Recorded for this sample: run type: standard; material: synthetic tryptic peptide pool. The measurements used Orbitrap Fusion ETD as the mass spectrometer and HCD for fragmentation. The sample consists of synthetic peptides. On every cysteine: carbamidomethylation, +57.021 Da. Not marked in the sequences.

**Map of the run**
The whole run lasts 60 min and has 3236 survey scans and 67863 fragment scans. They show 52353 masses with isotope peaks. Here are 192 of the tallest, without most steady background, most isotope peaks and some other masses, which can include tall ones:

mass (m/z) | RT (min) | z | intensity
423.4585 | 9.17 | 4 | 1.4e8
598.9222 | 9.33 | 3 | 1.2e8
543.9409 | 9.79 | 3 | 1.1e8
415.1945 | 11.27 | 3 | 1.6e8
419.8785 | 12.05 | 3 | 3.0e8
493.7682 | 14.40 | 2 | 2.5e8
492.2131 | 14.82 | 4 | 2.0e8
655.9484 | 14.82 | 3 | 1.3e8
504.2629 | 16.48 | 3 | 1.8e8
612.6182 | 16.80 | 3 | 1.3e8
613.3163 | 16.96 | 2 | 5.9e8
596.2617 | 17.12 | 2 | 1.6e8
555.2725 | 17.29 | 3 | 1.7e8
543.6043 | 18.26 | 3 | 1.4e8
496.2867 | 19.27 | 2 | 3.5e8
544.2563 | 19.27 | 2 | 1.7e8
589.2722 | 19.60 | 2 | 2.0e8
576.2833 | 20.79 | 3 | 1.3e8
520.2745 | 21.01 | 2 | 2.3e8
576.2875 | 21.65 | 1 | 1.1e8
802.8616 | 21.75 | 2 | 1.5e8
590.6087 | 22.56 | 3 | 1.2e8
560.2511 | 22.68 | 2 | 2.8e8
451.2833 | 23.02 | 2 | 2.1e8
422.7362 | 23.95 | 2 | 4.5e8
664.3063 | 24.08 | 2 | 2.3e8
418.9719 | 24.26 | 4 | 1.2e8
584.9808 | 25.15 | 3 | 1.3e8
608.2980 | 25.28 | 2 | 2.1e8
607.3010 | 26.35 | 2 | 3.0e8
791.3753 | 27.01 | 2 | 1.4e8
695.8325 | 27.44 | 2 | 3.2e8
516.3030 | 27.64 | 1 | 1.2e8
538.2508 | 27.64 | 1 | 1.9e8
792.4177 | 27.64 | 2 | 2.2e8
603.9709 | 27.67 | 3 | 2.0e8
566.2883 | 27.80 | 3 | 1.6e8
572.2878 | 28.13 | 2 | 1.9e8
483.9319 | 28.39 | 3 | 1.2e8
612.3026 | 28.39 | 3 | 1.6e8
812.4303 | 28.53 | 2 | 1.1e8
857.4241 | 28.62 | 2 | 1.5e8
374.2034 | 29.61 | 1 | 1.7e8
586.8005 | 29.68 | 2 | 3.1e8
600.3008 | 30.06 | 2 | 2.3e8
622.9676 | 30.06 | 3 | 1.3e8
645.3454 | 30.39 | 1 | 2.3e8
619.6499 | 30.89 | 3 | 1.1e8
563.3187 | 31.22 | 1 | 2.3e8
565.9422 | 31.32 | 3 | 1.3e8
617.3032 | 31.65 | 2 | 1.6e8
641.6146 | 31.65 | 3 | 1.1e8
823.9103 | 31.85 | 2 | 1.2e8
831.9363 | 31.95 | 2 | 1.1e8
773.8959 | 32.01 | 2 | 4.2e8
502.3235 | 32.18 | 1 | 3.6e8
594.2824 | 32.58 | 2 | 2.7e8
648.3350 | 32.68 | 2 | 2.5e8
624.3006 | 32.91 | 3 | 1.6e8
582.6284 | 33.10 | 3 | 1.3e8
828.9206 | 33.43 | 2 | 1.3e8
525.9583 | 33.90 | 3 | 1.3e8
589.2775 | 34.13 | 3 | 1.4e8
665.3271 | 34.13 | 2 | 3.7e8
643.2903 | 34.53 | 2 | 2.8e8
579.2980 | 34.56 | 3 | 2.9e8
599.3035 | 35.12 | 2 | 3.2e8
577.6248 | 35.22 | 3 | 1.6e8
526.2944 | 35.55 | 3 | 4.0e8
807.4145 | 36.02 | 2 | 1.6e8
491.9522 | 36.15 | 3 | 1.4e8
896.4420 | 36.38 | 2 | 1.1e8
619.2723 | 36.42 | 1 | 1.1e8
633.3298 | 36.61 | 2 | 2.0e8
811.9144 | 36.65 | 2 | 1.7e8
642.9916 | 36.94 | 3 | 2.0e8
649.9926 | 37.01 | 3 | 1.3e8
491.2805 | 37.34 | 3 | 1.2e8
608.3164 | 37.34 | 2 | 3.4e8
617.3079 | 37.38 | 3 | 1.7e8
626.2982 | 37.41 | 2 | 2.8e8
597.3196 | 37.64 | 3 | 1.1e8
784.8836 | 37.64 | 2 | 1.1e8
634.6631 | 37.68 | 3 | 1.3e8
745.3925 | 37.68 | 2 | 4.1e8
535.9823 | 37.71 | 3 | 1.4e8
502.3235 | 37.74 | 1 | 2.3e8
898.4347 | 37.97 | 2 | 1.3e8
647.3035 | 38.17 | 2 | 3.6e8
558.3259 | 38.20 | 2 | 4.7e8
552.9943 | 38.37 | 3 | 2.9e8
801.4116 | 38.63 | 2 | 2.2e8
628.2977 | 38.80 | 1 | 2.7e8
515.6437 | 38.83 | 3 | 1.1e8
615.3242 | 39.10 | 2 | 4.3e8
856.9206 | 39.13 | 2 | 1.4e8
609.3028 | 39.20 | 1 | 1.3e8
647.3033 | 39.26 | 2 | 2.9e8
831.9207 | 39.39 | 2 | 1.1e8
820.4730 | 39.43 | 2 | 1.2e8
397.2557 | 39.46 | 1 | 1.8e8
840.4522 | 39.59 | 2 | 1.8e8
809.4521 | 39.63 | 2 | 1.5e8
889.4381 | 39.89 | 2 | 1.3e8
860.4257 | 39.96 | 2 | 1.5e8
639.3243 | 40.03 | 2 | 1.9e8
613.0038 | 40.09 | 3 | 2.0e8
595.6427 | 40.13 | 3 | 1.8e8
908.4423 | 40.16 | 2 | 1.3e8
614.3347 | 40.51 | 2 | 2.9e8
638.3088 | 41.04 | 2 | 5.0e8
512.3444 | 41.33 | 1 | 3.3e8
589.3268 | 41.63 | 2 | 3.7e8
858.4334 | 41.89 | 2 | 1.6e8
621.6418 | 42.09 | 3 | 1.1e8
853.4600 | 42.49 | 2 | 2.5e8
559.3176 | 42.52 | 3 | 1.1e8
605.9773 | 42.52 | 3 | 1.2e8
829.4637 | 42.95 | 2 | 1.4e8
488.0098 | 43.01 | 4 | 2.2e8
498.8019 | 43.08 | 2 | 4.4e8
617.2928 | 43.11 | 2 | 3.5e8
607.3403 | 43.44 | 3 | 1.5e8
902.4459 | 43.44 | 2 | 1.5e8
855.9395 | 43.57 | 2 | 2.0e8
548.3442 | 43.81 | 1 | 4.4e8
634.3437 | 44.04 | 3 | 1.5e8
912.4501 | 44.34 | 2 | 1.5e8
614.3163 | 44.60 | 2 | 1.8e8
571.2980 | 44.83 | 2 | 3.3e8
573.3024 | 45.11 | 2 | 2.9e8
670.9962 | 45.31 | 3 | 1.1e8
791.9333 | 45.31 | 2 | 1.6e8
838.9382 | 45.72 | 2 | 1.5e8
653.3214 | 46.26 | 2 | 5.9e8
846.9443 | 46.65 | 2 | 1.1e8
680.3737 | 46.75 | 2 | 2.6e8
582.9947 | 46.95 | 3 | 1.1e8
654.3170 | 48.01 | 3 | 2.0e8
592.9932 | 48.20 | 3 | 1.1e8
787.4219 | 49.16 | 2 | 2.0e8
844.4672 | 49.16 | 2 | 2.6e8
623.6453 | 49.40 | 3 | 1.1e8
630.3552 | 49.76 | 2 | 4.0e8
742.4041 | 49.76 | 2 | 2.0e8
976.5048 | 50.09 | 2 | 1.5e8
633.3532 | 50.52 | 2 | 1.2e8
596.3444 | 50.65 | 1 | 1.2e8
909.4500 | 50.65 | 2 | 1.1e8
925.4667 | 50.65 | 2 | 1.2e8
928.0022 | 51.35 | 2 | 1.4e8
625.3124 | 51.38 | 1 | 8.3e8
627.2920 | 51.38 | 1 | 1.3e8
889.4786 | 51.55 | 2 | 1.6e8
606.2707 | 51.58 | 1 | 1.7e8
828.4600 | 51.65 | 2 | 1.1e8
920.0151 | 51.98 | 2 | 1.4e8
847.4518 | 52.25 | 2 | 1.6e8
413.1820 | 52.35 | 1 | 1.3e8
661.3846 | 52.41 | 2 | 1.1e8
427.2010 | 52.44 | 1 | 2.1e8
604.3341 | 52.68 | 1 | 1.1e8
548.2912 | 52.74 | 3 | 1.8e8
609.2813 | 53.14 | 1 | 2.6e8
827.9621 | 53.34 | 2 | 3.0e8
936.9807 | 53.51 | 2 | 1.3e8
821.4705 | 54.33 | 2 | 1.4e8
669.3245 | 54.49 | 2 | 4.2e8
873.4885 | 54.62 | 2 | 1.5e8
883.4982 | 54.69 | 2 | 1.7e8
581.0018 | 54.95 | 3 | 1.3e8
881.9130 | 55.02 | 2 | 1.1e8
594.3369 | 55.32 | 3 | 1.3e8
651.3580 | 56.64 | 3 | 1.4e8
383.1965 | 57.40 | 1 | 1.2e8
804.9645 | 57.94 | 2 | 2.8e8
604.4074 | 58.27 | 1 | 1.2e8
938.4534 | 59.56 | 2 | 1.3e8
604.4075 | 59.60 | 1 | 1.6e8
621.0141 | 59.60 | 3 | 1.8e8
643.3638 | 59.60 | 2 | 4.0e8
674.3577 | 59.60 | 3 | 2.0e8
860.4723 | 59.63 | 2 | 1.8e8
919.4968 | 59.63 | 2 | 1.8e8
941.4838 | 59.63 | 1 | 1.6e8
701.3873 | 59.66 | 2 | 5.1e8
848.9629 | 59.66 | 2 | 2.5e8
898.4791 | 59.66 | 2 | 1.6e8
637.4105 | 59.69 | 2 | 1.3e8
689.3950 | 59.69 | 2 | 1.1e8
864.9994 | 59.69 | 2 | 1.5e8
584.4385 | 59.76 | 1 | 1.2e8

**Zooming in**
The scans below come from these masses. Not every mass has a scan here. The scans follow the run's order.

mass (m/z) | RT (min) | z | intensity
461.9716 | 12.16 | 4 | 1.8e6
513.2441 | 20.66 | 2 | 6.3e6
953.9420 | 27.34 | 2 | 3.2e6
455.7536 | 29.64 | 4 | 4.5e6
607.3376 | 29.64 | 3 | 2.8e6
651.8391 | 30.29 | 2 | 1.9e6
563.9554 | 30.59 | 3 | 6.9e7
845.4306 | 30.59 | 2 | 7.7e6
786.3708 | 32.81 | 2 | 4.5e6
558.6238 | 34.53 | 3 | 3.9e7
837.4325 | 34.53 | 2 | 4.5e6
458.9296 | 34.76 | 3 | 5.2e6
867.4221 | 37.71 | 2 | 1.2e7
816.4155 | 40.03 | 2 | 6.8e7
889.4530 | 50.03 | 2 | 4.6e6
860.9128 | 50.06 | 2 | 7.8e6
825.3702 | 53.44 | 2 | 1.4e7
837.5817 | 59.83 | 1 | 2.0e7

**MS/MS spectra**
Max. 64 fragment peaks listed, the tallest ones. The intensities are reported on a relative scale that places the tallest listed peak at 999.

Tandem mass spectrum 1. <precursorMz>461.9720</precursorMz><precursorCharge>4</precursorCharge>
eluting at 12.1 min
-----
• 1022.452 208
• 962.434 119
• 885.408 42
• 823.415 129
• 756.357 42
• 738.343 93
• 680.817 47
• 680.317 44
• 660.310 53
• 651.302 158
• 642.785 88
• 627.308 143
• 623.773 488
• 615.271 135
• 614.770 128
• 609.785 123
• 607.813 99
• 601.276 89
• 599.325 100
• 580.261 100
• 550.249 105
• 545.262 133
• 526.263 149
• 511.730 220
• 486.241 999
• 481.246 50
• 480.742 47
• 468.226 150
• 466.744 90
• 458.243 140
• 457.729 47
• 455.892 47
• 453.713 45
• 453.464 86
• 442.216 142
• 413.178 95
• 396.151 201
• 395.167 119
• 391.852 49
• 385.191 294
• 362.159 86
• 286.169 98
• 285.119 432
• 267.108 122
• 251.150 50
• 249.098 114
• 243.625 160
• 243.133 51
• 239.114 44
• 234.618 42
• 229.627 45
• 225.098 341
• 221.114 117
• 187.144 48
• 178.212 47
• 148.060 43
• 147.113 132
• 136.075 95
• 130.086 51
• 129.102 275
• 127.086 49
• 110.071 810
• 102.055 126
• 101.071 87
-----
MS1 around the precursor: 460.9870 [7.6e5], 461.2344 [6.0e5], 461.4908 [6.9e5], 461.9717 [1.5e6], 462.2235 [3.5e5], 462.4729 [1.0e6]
Explained peaks:
148.060	y1+ +E
285.119	y2+ +H
413.178	y3+ +Q
526.263	y4+ +L
627.308	y5+ +T
756.357	y6+ +E
885.408	y7+ +E
1022.452	y8+ +H
511.730	y8++
580.261	y9++ +H
623.773	y10++ +S
680.317	y11++ +L
385.191	b3+ +NRN
486.241	b4+ +T
243.625	b4++
599.325	b5+ +L
823.415	b7+ +SH
480.742	b8++ +H
545.262	b9++ +E
609.785	b10++ +E
660.310	b11++ +T
267.108	y2-H2O+
395.167	y3-H2O+
396.151	y3-NH3+
738.343	y6-H2O+
614.770	y10-H2O++
615.271	y10-NH3++
468.226	b4-H2O+
234.618	b4-H2O++
601.276	b10-NH3++
651.302	b11-H2O++
458.243	a4+
225.098	int(SH)
362.159	int(SHH)
101.071	immonium Q
102.055	immonium E
110.071	immonium H
481.246	b8++ iso1
680.817	y11++ iso1
Putative peptide: NRNTLSHHEETLQHE
Match confidence: 99%
Close rivals: -

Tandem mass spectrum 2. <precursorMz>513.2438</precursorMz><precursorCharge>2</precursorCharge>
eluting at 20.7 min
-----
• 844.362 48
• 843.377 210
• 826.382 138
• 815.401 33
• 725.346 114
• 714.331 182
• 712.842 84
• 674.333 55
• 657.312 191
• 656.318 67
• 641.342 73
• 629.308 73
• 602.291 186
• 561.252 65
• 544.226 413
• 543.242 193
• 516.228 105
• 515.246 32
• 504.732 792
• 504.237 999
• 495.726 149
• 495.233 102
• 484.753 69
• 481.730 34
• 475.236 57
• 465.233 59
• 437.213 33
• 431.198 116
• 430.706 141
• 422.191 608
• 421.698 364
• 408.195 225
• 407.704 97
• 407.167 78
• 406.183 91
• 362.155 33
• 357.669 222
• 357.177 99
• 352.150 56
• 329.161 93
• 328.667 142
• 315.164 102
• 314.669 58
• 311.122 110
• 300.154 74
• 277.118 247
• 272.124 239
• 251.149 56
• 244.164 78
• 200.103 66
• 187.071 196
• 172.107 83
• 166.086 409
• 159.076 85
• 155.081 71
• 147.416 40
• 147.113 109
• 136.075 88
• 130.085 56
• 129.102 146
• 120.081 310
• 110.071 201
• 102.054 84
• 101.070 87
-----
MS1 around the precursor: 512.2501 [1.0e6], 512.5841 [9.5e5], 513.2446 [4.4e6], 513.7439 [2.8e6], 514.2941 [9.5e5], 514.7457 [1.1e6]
Explained peaks:
166.086	y1+ +F
352.150	y3+ +GE
465.233	y4+ +I
602.291	y5+ +H
826.382	y7+ +SH
200.103	b2+ +QA
561.252	b5+ +SHH
674.333	b6+ +I
430.706	b8++ +GE
277.118	y2-H2O+
406.183	b4-H2O+
407.167	b4-NH3+
543.242	b5-H2O+
544.226	b5-NH3+
272.124	b5-H2O++
657.312	b6-NH3+
328.667	b6-H2O++
329.161	b6-NH3++
714.331	b7-NH3+
357.177	b7-H2O++
357.669	b7-NH3++
843.377	b8-NH3+
421.698	b8-H2O++
422.191	b8-NH3++
101.070	a1+
172.107	a2+
504.237	p-H2O++
504.732	p-NH3++
159.076	int(AS)
187.071	int(GE)
251.149	int(HI)
300.154	int(IGE)
362.155	int(SHH)
437.213	int(HIGE)
475.236	int(SHHI)
102.054	immonium E
110.071	immonium H
120.081	immonium F
Putative peptide: QASHHIGEF
Match confidence: 99%
Close rivals: -

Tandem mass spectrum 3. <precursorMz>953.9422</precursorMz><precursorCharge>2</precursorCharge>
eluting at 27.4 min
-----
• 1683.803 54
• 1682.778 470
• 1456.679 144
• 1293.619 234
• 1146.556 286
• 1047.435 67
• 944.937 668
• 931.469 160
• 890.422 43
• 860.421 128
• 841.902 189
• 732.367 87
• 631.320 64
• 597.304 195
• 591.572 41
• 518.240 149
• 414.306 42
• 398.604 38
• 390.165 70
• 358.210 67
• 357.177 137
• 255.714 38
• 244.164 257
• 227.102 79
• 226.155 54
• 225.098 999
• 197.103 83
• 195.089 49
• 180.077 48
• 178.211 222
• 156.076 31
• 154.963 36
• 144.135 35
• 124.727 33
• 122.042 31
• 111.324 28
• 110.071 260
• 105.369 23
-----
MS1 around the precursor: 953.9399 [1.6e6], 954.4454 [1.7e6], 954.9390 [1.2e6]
Explained peaks:
244.164	y2+ +PK
358.210	y3+ +N
518.240	y4+ +C
631.320	y5+ +L
732.367	y6+ +T
860.421	y7+ +Q
931.469	y8+ +A
1146.556	y10+ +SQ
1293.619	y11+ +F
1456.679	y12+ +Y
1682.778	y14+ +PE
841.902	y14++
225.098	b2+ +HS
1047.435	b9+
226.155	y2-H2O+
197.103	a2+
944.937	p-H2O++
227.102	int(PE)
390.165	int(PEY)
110.071	immonium H
1683.803	y14+ iso1
Putative peptide: HSPEYFSQAQTLCNPK
Match confidence: 99%
Close rivals: -

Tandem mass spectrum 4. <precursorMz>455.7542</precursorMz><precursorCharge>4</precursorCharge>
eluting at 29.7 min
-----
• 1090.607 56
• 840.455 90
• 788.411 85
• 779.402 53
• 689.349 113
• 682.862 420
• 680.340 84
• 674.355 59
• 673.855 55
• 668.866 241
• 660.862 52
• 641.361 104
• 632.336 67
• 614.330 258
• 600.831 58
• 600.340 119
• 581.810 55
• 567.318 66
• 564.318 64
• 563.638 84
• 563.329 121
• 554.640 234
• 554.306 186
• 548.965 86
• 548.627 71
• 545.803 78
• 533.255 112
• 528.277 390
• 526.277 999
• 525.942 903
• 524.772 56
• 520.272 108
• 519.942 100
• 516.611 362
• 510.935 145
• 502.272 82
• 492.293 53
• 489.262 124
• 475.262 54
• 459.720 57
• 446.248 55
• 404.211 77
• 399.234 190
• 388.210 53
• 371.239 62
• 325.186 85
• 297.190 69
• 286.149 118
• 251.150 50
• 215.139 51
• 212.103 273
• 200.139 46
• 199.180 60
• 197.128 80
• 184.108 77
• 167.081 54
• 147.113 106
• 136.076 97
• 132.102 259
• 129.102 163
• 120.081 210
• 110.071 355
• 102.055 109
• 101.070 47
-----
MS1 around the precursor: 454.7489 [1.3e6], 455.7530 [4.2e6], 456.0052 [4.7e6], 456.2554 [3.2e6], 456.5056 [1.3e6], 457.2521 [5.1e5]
Explained peaks:
132.102	y1+ +L
286.149	b2+ +RE
399.234	b3+ +I
528.277	b4+ +E
641.361	b5+ +I
840.455	b7+ +QA
489.262	b8++ +H
1090.607	b9+ +L
545.803	b9++
614.330	b10++ +H
682.862	b11++ +H
788.411	b13++ +PN
525.942	b13+++
563.638	b14+++ +I
581.810	y10-NH3++
673.855	b11-H2O++
674.355	b11-NH3++
779.402	b13-H2O++
371.239	a3+
184.108	int(PN-CO)
212.103	int(PN)
251.150	int(HL)
325.186	int(PNI)
388.210	int(HLH)
101.070	immonium Q
102.055	immonium E
110.071	immonium H
526.277	b13+++ iso1
Putative peptide: REIEIQAHLHHPNIL
Match confidence: 99%
Close rivals: -

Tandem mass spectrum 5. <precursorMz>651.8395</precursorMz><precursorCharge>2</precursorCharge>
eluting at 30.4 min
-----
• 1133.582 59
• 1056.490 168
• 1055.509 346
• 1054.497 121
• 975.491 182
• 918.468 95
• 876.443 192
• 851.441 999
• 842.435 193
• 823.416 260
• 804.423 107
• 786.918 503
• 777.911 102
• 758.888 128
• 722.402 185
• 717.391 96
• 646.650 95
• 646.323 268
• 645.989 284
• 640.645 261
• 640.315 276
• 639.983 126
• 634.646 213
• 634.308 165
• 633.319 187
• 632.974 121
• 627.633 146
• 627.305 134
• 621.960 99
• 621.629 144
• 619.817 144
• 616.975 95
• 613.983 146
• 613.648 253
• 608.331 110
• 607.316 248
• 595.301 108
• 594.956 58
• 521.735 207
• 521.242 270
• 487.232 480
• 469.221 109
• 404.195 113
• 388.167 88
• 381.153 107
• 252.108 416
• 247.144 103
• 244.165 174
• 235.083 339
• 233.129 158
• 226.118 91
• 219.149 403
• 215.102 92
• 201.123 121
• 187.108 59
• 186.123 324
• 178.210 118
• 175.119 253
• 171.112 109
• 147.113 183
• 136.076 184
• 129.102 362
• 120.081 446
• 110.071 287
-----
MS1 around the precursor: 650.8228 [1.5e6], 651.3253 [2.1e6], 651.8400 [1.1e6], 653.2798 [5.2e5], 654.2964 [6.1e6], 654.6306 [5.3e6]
Explained peaks:
147.113	y1+ +K
244.165	y2+ +P
404.195	y3+ +C
717.391	y6+ +TVI
804.423	y7+ +S
918.468	y8+ +N
975.491	y9+ +G
215.102	b2+ +VD
129.102	y1-H2O+
187.108	a2+
Putative peptide: VDLGNSTVICPK
Match confidence: 90%
Close rivals: -

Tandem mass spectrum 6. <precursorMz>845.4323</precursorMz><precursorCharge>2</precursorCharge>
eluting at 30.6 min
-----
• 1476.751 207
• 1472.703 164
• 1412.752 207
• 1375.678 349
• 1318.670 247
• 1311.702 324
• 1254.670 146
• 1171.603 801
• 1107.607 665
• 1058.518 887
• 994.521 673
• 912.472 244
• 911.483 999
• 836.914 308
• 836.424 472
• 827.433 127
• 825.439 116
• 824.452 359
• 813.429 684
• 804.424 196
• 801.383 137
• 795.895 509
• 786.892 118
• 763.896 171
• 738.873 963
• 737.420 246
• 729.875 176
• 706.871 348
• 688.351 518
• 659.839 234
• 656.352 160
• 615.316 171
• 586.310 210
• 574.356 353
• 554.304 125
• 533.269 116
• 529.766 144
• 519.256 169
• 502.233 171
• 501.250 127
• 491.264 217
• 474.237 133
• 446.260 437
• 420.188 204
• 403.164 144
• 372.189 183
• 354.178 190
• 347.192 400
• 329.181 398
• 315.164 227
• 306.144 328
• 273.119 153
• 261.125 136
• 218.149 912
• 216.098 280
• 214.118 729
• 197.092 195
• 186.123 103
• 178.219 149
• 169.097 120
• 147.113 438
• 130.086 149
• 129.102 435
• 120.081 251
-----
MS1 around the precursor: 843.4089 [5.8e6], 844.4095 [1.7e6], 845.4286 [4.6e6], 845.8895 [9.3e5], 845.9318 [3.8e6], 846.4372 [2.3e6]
Explained peaks:
147.113	y1+ +K
218.149	y2+ +A
347.192	y3+ +E
446.260	y4+ +V
574.356	y5+ +K
737.420	y6+ +Y
824.452	y7+ +S
911.483	y8+ +S
1058.518	y9+ +M(ox)
529.766	y9++
1171.603	y10+ +L
586.310	y10++
1318.670	y11+ +F
659.839	y11++
688.351	y12++ +G
1476.751	y13+ +T
738.873	y13++
795.895	y14++ +N
214.118	b2+ +VN
315.164	b3+ +T
372.189	b4+ +G
519.256	b5+ +F
1472.703	b13+
129.102	y1-H2O+
130.086	y1-NH3+
329.181	y3-H2O+
994.521	y9-CH4SO+
1107.607	y10-CH4SO+
554.304	y10-CH4SO++
1254.670	y11-CH4SO+
1311.702	y12-CH4SO+
656.352	y12-CH4SO++
1412.752	y13-CH4SO+
706.871	y13-CH4SO++
729.875	y13-H2O++
763.896	y14-CH4SO++
786.892	y14-H2O++
197.092	b2-NH3+
354.178	b4-H2O+
501.250	b5-H2O+
502.233	b5-NH3+
615.316	b6-NH3+
186.123	a2+
491.264	a5+
813.429	p-CH4SO++
836.424	p-H2O++
836.914	p-NH3++
216.098	int(NT)
261.125	int(LM(ox))
273.119	int(NTG)
306.144	int(TGF)
420.188	int(NTGF)
120.081	immonium F
912.472	y8+ iso1
Putative peptide: VNTGFLM(ox)SSYKVEAK
Match confidence: 99%
Close rivals: -

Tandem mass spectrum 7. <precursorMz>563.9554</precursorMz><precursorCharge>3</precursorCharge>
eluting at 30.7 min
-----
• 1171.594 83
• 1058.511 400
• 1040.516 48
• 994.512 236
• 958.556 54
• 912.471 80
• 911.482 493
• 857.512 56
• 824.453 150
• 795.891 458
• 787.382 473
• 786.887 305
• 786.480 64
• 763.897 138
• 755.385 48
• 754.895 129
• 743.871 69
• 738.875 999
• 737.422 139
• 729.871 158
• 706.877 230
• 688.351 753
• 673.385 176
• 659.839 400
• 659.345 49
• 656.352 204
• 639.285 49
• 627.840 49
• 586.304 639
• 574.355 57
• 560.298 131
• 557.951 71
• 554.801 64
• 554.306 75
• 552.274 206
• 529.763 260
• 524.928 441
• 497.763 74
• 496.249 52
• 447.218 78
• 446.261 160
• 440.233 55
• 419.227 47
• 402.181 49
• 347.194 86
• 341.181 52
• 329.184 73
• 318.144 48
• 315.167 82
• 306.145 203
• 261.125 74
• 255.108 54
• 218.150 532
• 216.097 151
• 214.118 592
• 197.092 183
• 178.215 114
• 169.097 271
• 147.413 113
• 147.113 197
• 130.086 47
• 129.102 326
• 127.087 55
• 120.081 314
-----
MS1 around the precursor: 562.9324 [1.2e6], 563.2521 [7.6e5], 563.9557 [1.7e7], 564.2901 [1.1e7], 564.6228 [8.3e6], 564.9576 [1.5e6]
The same neutral mass as scan 6, in a different charge state and at about the same time. Recurring here: that scan's y9+, y9++, y10+, y10++, y11++, y12++, y13++ and y14++.
Explained peaks:
147.113	y1+ +K
218.150	y2+ +A
347.194	y3+ +E
446.261	y4+ +V
574.355	y5+ +K
737.422	y6+ +Y
824.453	y7+ +S
911.482	y8+ +S
1058.511	y9+ +M(ox)
529.763	y9++
1171.594	y10+ +L
586.304	y10++
659.839	y11++ +F
688.351	y12++ +G
738.875	y13++ +T
795.891	y14++ +N
214.118	b2+ +VN
315.167	b3+ +T
129.102	y1-H2O+
130.086	y1-NH3+
329.184	y3-H2O+
994.512	y9-CH4SO+
1040.516	y9-H2O+
497.763	y9-CH4SO++
554.306	y10-CH4SO++
627.840	y11-CH4SO++
656.352	y12-CH4SO++
706.877	y13-CH4SO++
729.871	y13-H2O++
763.897	y14-CH4SO++
786.887	y14-H2O++
787.382	y14-NH3++
197.092	b2-NH3+
557.951	p-H2O+++
216.097	int(NT)
261.125	int(LM(ox))
306.145	int(TGF)
419.227	int(TGFL)
120.081	immonium F
554.801	y10-CH4SO++ iso1
912.471	y8+ iso1
Putative peptide: VNTGFLM(ox)SSYKVEAK
Match confidence: 99%
Close rivals: -

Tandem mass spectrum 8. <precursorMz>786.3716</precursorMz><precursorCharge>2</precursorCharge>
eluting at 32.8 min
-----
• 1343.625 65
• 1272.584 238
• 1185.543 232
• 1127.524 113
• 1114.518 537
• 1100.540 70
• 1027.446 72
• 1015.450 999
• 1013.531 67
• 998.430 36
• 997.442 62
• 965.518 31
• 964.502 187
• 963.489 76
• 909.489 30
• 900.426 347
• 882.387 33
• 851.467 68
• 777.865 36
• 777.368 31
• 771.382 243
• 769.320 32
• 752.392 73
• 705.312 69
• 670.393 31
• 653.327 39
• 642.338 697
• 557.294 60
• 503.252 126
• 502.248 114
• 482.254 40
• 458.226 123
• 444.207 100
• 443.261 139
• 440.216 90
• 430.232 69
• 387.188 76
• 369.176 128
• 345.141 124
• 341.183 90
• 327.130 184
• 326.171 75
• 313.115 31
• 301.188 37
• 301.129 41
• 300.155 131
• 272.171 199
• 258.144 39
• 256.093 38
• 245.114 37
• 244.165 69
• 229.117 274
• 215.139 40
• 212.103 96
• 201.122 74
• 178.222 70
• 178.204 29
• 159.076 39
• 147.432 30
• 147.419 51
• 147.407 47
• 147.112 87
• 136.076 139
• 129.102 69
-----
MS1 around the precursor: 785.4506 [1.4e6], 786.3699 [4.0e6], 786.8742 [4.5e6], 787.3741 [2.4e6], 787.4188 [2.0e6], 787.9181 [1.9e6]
Explained peaks:
272.171	y2+ +PR
642.338	y5+ +PCL
771.382	y6+ +E
900.426	y7+ +E
1015.450	y8+ +D
1114.518	y9+ +V
1185.543	y10+ +A
1272.584	y11+ +S
1343.625	y12+ +A
229.117	b2+ +LD
300.155	b3+ +A
387.188	b4+ +S
458.226	b5+ +A
557.294	b6+ +V
1027.446	b10+
997.442	y8-H2O+
998.430	y8-NH3+
369.176	b4-H2O+
440.216	b5-H2O+
201.122	a2+
430.232	a5+
777.368	p-H2O++
777.865	p-NH3++
159.076	int(AS)
258.144	int(SAV)
345.141	int(DASA)
Putative peptide: LDASAVDEEPCLPR
Match confidence: 99%
Close rivals: -

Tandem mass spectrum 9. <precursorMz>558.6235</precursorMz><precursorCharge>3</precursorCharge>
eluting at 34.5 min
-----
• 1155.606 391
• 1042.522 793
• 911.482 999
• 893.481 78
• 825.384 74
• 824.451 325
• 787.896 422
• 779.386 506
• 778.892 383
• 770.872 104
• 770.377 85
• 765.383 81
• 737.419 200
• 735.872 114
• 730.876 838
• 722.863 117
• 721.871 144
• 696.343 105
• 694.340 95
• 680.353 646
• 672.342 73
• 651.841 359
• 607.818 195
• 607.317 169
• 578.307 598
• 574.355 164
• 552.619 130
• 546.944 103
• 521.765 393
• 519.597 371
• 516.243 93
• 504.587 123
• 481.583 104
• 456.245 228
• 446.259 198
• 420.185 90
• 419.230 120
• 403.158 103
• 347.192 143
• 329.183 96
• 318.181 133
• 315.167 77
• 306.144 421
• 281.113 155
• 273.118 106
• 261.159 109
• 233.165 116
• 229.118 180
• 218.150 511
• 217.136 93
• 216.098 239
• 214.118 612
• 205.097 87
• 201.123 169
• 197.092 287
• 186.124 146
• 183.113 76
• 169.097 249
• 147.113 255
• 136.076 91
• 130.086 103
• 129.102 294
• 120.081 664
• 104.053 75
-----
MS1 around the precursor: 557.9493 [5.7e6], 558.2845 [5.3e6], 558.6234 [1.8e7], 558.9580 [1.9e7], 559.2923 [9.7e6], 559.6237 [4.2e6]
Compared with scan 7, the neutral mass is about 16.00 Da lighter. The peaks in common include that scan's y1+, y2+, y3+, y4+, y5+, y6+, y7+ and y8+. Shifted by that mass, divided by the ion's charge: that scan's y9+ to 1042.522, y9++ to 521.765, y10+ to 1155.606, y10++ to 578.307, y11++ to 651.841.
Explained peaks:
147.113	y1+ +K
218.150	y2+ +A
347.192	y3+ +E
446.259	y4+ +V
574.355	y5+ +K
737.419	y6+ +Y
824.451	y7+ +S
911.482	y8+ +S
456.245	y8++
1042.522	y9+ +M
521.765	y9++
1155.606	y10+ +L
578.307	y10++
651.841	y11++ +F
680.353	y12++ +G
730.876	y13++ +T
787.896	y14++ +N
214.118	b2+ +VN
315.167	b3+ +T
129.102	y1-H2O+
130.086	y1-NH3+
201.123	y2-NH3+
329.183	y3-H2O+
721.871	y13-H2O++
778.892	y14-H2O++
779.386	y14-NH3++
197.092	b2-NH3+
186.124	a2+
552.619	p-H2O+++
205.097	int(GF)
216.098	int(NT)
229.118	int(VE)
233.165	int(FL-CO)
261.159	int(FL)
273.118	int(NTG)
306.144	int(TGF)
318.181	int(GFL)
419.230	int(TGFL)
420.185	int(NTGF)
104.053	immonium M
120.081	immonium F
136.076	immonium Y
Putative peptide: VNTGFLMSSYKVEAK
Match confidence: 99%
Close rivals: -

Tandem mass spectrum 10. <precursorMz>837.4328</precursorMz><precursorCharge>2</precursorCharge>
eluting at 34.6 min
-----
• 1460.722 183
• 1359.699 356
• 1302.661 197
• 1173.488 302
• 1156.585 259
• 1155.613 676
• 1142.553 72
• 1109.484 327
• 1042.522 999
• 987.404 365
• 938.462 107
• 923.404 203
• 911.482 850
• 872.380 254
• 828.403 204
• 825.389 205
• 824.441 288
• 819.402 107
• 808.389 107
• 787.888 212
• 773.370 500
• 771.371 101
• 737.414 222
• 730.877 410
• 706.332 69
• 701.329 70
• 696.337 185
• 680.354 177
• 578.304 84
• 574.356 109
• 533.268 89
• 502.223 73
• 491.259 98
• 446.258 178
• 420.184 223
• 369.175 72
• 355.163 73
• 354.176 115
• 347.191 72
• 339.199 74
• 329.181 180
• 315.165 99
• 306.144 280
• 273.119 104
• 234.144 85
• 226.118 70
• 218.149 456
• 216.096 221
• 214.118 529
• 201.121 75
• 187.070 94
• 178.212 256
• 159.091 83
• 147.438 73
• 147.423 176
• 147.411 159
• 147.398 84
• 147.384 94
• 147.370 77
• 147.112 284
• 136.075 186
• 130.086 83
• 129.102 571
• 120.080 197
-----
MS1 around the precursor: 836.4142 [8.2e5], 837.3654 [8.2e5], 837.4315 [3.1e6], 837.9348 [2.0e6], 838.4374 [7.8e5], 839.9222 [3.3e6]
The same neutral mass as scan 9, in a different charge state and at about the same time. Recurring here: that scan's y7+, y8+, y9+, y10+, y10++, y12++, y13++ and y14++.
Explained peaks:
147.112	y1+ +K
218.149	y2+ +A
347.191	y3+ +E
446.258	y4+ +V
574.356	y5+ +K
737.414	y6+ +Y
824.441	y7+ +S
911.482	y8+ +S
1042.522	y9+ +M
1155.613	y10+ +L
578.304	y10++
1302.661	y11+ +F
1359.699	y12+ +G
680.354	y12++
1460.722	y13+ +T
730.877	y13++
787.888	y14++ +N
214.118	b2+ +VN
315.165	b3+ +T
129.102	y1-H2O+
130.086	y1-NH3+
201.121	y2-NH3+
329.181	y3-H2O+
354.176	b4-H2O+
355.163	b4-NH3+
502.223	b5-NH3+
216.096	int(NT)
273.119	int(NTG)
306.144	int(TGF)
420.184	int(NTGF)
120.080	immonium F
136.075	immonium Y
Putative peptide: VNTGFLMSSYKVEAK
Match confidence: 99%
Close rivals: -

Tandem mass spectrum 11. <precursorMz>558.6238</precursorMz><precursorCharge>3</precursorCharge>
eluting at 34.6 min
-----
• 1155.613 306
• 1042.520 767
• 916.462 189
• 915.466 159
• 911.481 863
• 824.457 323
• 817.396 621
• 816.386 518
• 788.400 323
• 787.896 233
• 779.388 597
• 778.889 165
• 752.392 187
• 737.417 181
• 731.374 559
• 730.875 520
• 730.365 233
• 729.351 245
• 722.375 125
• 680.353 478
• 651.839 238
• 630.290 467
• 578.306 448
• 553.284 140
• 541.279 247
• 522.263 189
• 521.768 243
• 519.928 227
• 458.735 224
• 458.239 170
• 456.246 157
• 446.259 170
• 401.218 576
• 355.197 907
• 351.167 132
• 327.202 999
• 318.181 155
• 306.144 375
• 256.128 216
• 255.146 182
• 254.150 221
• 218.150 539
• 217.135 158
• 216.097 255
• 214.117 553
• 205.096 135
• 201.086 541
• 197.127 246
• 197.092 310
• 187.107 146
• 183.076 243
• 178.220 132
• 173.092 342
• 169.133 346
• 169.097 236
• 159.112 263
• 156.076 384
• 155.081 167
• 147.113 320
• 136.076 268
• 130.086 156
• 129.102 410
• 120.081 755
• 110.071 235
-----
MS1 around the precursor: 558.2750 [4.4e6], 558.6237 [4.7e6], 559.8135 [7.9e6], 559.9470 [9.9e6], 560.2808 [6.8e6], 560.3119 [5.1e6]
Same precursor as scan 9 and at about the same time. The peaks in common include scan 9's y9+, y9++, y10+, y10++, y11++, y12++, y13++ and y14++.
Explained peaks:
147.113	y1+ +K
218.150	y2+ +A
446.259	y4+ +VE
737.417	y6+ +YK
824.457	y7+ +S
911.481	y8+ +S
456.246	y8++
1042.520	y9+ +M
521.768	y9++
1155.613	y10+ +L
578.306	y10++
651.839	y11++ +F
680.353	y12++ +G
730.875	y13++ +T
787.896	y14++ +N
214.117	b2+ +VN
129.102	y1-H2O+
130.086	y1-NH3+
778.889	y14-H2O++
779.388	y14-NH3++
197.092	b2-NH3+
173.092	int(EA-CO)
183.076	int(EA-H2O)
201.086	int(EA)
205.096	int(GF)
216.097	int(NT)
306.144	int(TGF)
318.181	int(GFL)
120.081	immonium F
136.076	immonium Y
522.263	y9++ iso1
731.374	y13++ iso1
788.400	y14++ iso1
Putative peptide: VNTGFLMSSYKVEAK
Match confidence: 99%
Close rivals: -

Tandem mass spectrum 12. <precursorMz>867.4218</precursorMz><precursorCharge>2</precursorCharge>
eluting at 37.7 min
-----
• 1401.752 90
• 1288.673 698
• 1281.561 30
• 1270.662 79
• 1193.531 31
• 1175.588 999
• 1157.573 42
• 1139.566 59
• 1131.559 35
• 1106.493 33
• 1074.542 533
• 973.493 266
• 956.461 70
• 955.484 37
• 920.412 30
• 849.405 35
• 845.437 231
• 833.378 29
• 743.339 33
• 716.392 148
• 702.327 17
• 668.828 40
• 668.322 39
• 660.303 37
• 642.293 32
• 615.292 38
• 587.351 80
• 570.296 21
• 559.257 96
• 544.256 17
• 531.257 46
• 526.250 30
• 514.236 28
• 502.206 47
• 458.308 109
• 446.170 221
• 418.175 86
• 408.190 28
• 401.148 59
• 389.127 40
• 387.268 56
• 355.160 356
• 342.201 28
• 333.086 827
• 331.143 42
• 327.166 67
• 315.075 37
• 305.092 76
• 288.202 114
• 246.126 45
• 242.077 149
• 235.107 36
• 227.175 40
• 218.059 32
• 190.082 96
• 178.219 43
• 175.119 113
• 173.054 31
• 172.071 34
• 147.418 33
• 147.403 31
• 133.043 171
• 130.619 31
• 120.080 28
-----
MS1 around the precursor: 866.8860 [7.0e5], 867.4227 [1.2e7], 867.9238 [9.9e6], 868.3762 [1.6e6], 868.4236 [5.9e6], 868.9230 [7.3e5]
Explained peaks:
175.119	y1+ +R
288.202	y2+ +I
387.268	y3+ +V
458.308	y4+ +A
587.351	y5+ +E
716.392	y6+ +E
845.437	y7+ +E
973.493	y8+ +Q
1074.542	y9+ +T
1175.588	y10+ +T
1288.673	y11+ +L
1401.752	y12+ +I
173.054	b2+ +DG
333.086	b3+ +C
446.170	b4+ +I
559.257	b5+ +L
660.303	b6+ +T
955.484	y8-H2O+
956.461	y8-NH3+
1157.573	y10-H2O+
1270.662	y11-H2O+
315.075	b3-H2O+
642.293	b6-H2O+
743.339	b7-H2O+
305.092	a3+
418.175	a4+
531.257	a5+
218.059	int(GC)
227.175	int(IL)
331.143	int(GCI)
133.043	immonium C(cam)
Putative peptide: DGCILTTQEEEAVIR
Match confidence: 99%
Close rivals: -

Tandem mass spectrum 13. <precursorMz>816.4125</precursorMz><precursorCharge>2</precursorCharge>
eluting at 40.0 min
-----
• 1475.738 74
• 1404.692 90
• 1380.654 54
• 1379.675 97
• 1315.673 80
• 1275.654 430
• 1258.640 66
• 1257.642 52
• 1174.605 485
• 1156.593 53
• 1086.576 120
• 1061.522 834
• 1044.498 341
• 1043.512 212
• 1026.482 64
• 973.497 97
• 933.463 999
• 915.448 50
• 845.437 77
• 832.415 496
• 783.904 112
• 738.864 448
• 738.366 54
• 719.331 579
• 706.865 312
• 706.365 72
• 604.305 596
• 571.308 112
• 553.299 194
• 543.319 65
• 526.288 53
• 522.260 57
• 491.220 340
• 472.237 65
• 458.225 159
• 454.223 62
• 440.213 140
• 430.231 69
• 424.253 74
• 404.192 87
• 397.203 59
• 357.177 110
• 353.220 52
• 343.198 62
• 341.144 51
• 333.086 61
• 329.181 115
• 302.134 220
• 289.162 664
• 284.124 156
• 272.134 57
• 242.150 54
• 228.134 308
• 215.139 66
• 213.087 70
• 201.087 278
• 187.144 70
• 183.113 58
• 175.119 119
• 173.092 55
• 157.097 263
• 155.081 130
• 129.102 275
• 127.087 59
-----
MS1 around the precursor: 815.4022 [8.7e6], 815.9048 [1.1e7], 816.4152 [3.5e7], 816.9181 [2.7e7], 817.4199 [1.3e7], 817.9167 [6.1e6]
Explained peaks:
175.119	y1+ +R
289.162	y2+ +N
404.192	y3+ +D
491.220	y4+ +S
604.305	y5+ +L
719.331	y6+ +D
832.415	y7+ +L
933.463	y8+ +T
1061.522	y9+ +Q
1174.605	y10+ +L
1275.654	y11+ +T
1404.692	y12+ +E
1475.738	y13+ +A
738.366	y13++
157.097	b2+ +GV
228.134	b3+ +A
357.177	b4+ +E
458.225	b5+ +T
571.308	b6+ +L
272.134	y2-NH3+
915.448	y8-H2O+
1043.512	y9-H2O+
1044.498	y9-NH3+
522.260	y9-H2O++
1156.593	y10-H2O+
1257.642	y11-H2O+
440.213	b5-H2O+
553.299	b6-H2O+
129.102	a2+
329.181	a4+
430.231	a5+
543.319	a6+
173.092	int(AE-CO)
187.144	int(TL-CO)
201.087	int(AE)
215.139	int(TL)
242.150	int(LQ)
284.124	int(AET-H2O)
302.134	int(AET)
343.198	int(TLQ)
472.237	int(ETLQ)
1258.640	y11-H2O+ iso1
Putative peptide: GVAETLQTLDLSDNR
Match confidence: 99%
Close rivals: -

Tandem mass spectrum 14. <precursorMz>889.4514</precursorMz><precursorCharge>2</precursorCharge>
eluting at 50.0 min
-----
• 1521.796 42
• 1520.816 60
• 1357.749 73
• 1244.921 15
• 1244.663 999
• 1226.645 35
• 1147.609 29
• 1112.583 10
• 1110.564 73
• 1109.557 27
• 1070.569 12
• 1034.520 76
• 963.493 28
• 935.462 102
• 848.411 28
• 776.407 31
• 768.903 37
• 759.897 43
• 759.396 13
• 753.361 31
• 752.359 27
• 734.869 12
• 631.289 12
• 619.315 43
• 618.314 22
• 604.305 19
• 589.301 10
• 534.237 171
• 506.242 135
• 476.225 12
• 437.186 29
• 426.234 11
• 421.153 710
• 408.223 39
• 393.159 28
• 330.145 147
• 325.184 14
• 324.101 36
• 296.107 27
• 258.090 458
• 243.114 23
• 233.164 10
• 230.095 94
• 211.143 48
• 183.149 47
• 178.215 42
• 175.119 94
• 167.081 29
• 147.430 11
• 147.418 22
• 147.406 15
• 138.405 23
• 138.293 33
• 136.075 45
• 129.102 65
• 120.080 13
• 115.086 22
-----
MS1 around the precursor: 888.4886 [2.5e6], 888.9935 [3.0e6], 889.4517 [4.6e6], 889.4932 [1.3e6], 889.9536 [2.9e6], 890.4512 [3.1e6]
Explained peaks:
175.119	y1+ +R
476.225	y3+ +WD
935.462	y8+
1034.520	y9+ +V
1147.609	y10+ +I
1244.663	y11+ +P
1357.749	y12+ +I
1520.816	y13+ +Y
258.090	b2+ +PC
421.153	b3+ +Y
534.237	b4+ +I
631.289	b5+ +P
1226.645	y11-H2O+
230.095	a2+
393.159	a3+
506.242	a4+
183.149	int(IP-CO)
211.143	int(IP)
296.107	int(CY-CO)
324.101	int(CY)
437.186	int(CYI)
136.075	immonium Y
1521.796	y13+ iso1
Putative peptide: PCYIPIVSSATLWDR
Match confidence: 99%
Close rivals: -

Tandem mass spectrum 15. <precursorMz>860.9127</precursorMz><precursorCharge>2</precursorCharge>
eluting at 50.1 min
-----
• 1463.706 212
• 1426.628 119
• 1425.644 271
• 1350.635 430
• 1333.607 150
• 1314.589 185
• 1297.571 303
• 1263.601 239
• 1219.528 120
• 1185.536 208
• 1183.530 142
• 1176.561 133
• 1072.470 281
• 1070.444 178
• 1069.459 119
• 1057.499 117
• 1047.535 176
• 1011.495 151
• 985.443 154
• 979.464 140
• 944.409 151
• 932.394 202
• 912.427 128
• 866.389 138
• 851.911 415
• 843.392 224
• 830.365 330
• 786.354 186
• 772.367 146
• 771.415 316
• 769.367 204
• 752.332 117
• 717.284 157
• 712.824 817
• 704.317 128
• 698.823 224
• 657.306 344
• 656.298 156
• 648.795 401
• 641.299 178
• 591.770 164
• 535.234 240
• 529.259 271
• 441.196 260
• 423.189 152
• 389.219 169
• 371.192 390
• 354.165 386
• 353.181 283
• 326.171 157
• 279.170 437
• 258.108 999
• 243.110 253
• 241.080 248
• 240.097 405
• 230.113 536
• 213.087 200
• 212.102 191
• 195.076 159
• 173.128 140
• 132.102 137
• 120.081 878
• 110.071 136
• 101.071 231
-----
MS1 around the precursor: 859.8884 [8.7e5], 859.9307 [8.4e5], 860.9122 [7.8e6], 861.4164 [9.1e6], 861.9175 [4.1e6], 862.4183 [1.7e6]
Explained peaks:
132.102	y1+ +L
279.170	y2+ +F
771.415	y6+
1047.535	y8+ +FE
1176.561	y9+ +E
1263.601	y10+ +S
1350.635	y11+ +S
1463.706	y12+ +L
258.108	b2+ +QE
371.192	b3+ +L
1314.589	b11+
389.219	y3-H2O+
1333.607	y11-NH3+
240.097	b2-H2O+
241.080	b2-NH3+
353.181	b3-H2O+
354.165	b3-NH3+
441.196	b4-NH3+
656.298	b6-H2O+
932.394	b8-H2O+
1069.459	b9-H2O+
1070.444	b9-NH3+
535.234	b9-H2O++
1183.530	b10-NH3+
591.770	b10-H2O++
1297.571	b11-NH3+
648.795	b11-H2O++
1425.644	b12-NH3+
712.824	b12-H2O++
786.354	b13-H2O++
101.071	a1+
230.113	a2+
851.911	p-H2O++
243.110	int(NQ)
110.071	immonium H
120.081	immonium F
1426.628	b12-NH3+ iso1
Putative peptide: QELSSEFEHLNQFL
Match confidence: 99%
Close rivals: -

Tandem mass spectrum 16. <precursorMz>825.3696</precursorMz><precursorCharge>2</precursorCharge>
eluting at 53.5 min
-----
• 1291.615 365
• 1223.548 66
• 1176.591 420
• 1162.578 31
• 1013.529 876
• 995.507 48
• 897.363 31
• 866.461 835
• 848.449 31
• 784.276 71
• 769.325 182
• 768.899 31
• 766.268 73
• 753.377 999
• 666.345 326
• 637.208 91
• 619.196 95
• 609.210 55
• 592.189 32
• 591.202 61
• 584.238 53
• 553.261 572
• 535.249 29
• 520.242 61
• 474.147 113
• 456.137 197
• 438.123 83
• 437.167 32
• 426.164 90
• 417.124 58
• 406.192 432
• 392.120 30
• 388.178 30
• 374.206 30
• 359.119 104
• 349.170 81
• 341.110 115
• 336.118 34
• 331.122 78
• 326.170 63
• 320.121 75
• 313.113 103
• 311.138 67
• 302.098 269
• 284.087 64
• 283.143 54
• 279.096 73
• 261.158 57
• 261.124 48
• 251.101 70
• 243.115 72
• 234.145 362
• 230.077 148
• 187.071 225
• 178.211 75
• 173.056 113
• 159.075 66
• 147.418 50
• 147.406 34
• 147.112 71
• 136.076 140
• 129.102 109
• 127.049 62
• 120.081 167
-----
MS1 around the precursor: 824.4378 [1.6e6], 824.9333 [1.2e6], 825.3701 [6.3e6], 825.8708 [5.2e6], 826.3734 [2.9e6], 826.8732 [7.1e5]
Explained peaks:
147.112	y1+ +K
234.145	y2+ +S
349.170	y3+ +D
406.192	y4+ +G
553.261	y5+ +F
666.345	y6+ +L
753.377	y7+ +S
866.461	y8+ +L
1013.529	y9+ +F
1176.591	y10+ +Y
1291.615	y11+ +D
173.056	b2+ +GD
230.077	b3+ +G
359.119	b4+ +E
474.147	b5+ +D
637.208	b6+ +Y
784.276	b7+ +F
897.363	b8+ +L
129.102	y1-H2O+
388.178	y4-H2O+
535.249	y5-H2O+
848.449	y8-H2O+
341.110	b4-H2O+
456.137	b5-H2O+
619.196	b6-H2O+
766.268	b7-H2O+
331.122	a4+
609.210	a6+
159.075	int(GE-CO)
187.071	int(GE)
251.101	int(DY-CO)
261.158	int(FL)
279.096	int(DY)
283.143	int(YF-CO)
284.087	int(DGE-H2O)
302.098	int(DGE)
311.138	int(YF)
320.121	int(FGD)
417.124	int(DGED)
426.164	int(DYF)
120.081	immonium F
136.076	immonium Y
Putative peptide: GDGEDYFLSLFGDSK
Match confidence: 99%
Close rivals: -

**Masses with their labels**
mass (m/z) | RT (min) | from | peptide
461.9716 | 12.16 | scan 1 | NRNTLSHHEETLQHE
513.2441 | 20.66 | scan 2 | QASHHIGEF
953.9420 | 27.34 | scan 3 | HSPEYFSQAQTLCNPK
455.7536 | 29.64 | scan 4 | REIEIQAHLHHPNIL
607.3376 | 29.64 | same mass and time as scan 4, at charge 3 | REIEIQAHLHHPNIL
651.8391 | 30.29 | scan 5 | VDLGNSTVICPK
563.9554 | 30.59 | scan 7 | VNTGFLM(ox)SSYKVEAK
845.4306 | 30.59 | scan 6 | VNTGFLM(ox)SSYKVEAK
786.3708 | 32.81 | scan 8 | LDASAVDEEPCLPR
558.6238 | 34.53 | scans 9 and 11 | VNTGFLMSSYKVEAK
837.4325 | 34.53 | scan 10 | VNTGFLMSSYKVEAK
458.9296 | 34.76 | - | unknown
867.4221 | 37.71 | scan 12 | DGCILTTQEEEAVIR
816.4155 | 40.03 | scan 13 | GVAETLQTLDLSDNR
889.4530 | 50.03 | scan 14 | PCYIPIVSSATLWDR
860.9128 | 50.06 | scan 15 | QELSSEFEHLNQFL
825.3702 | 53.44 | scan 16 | GDGEDYFLSLFGDSK
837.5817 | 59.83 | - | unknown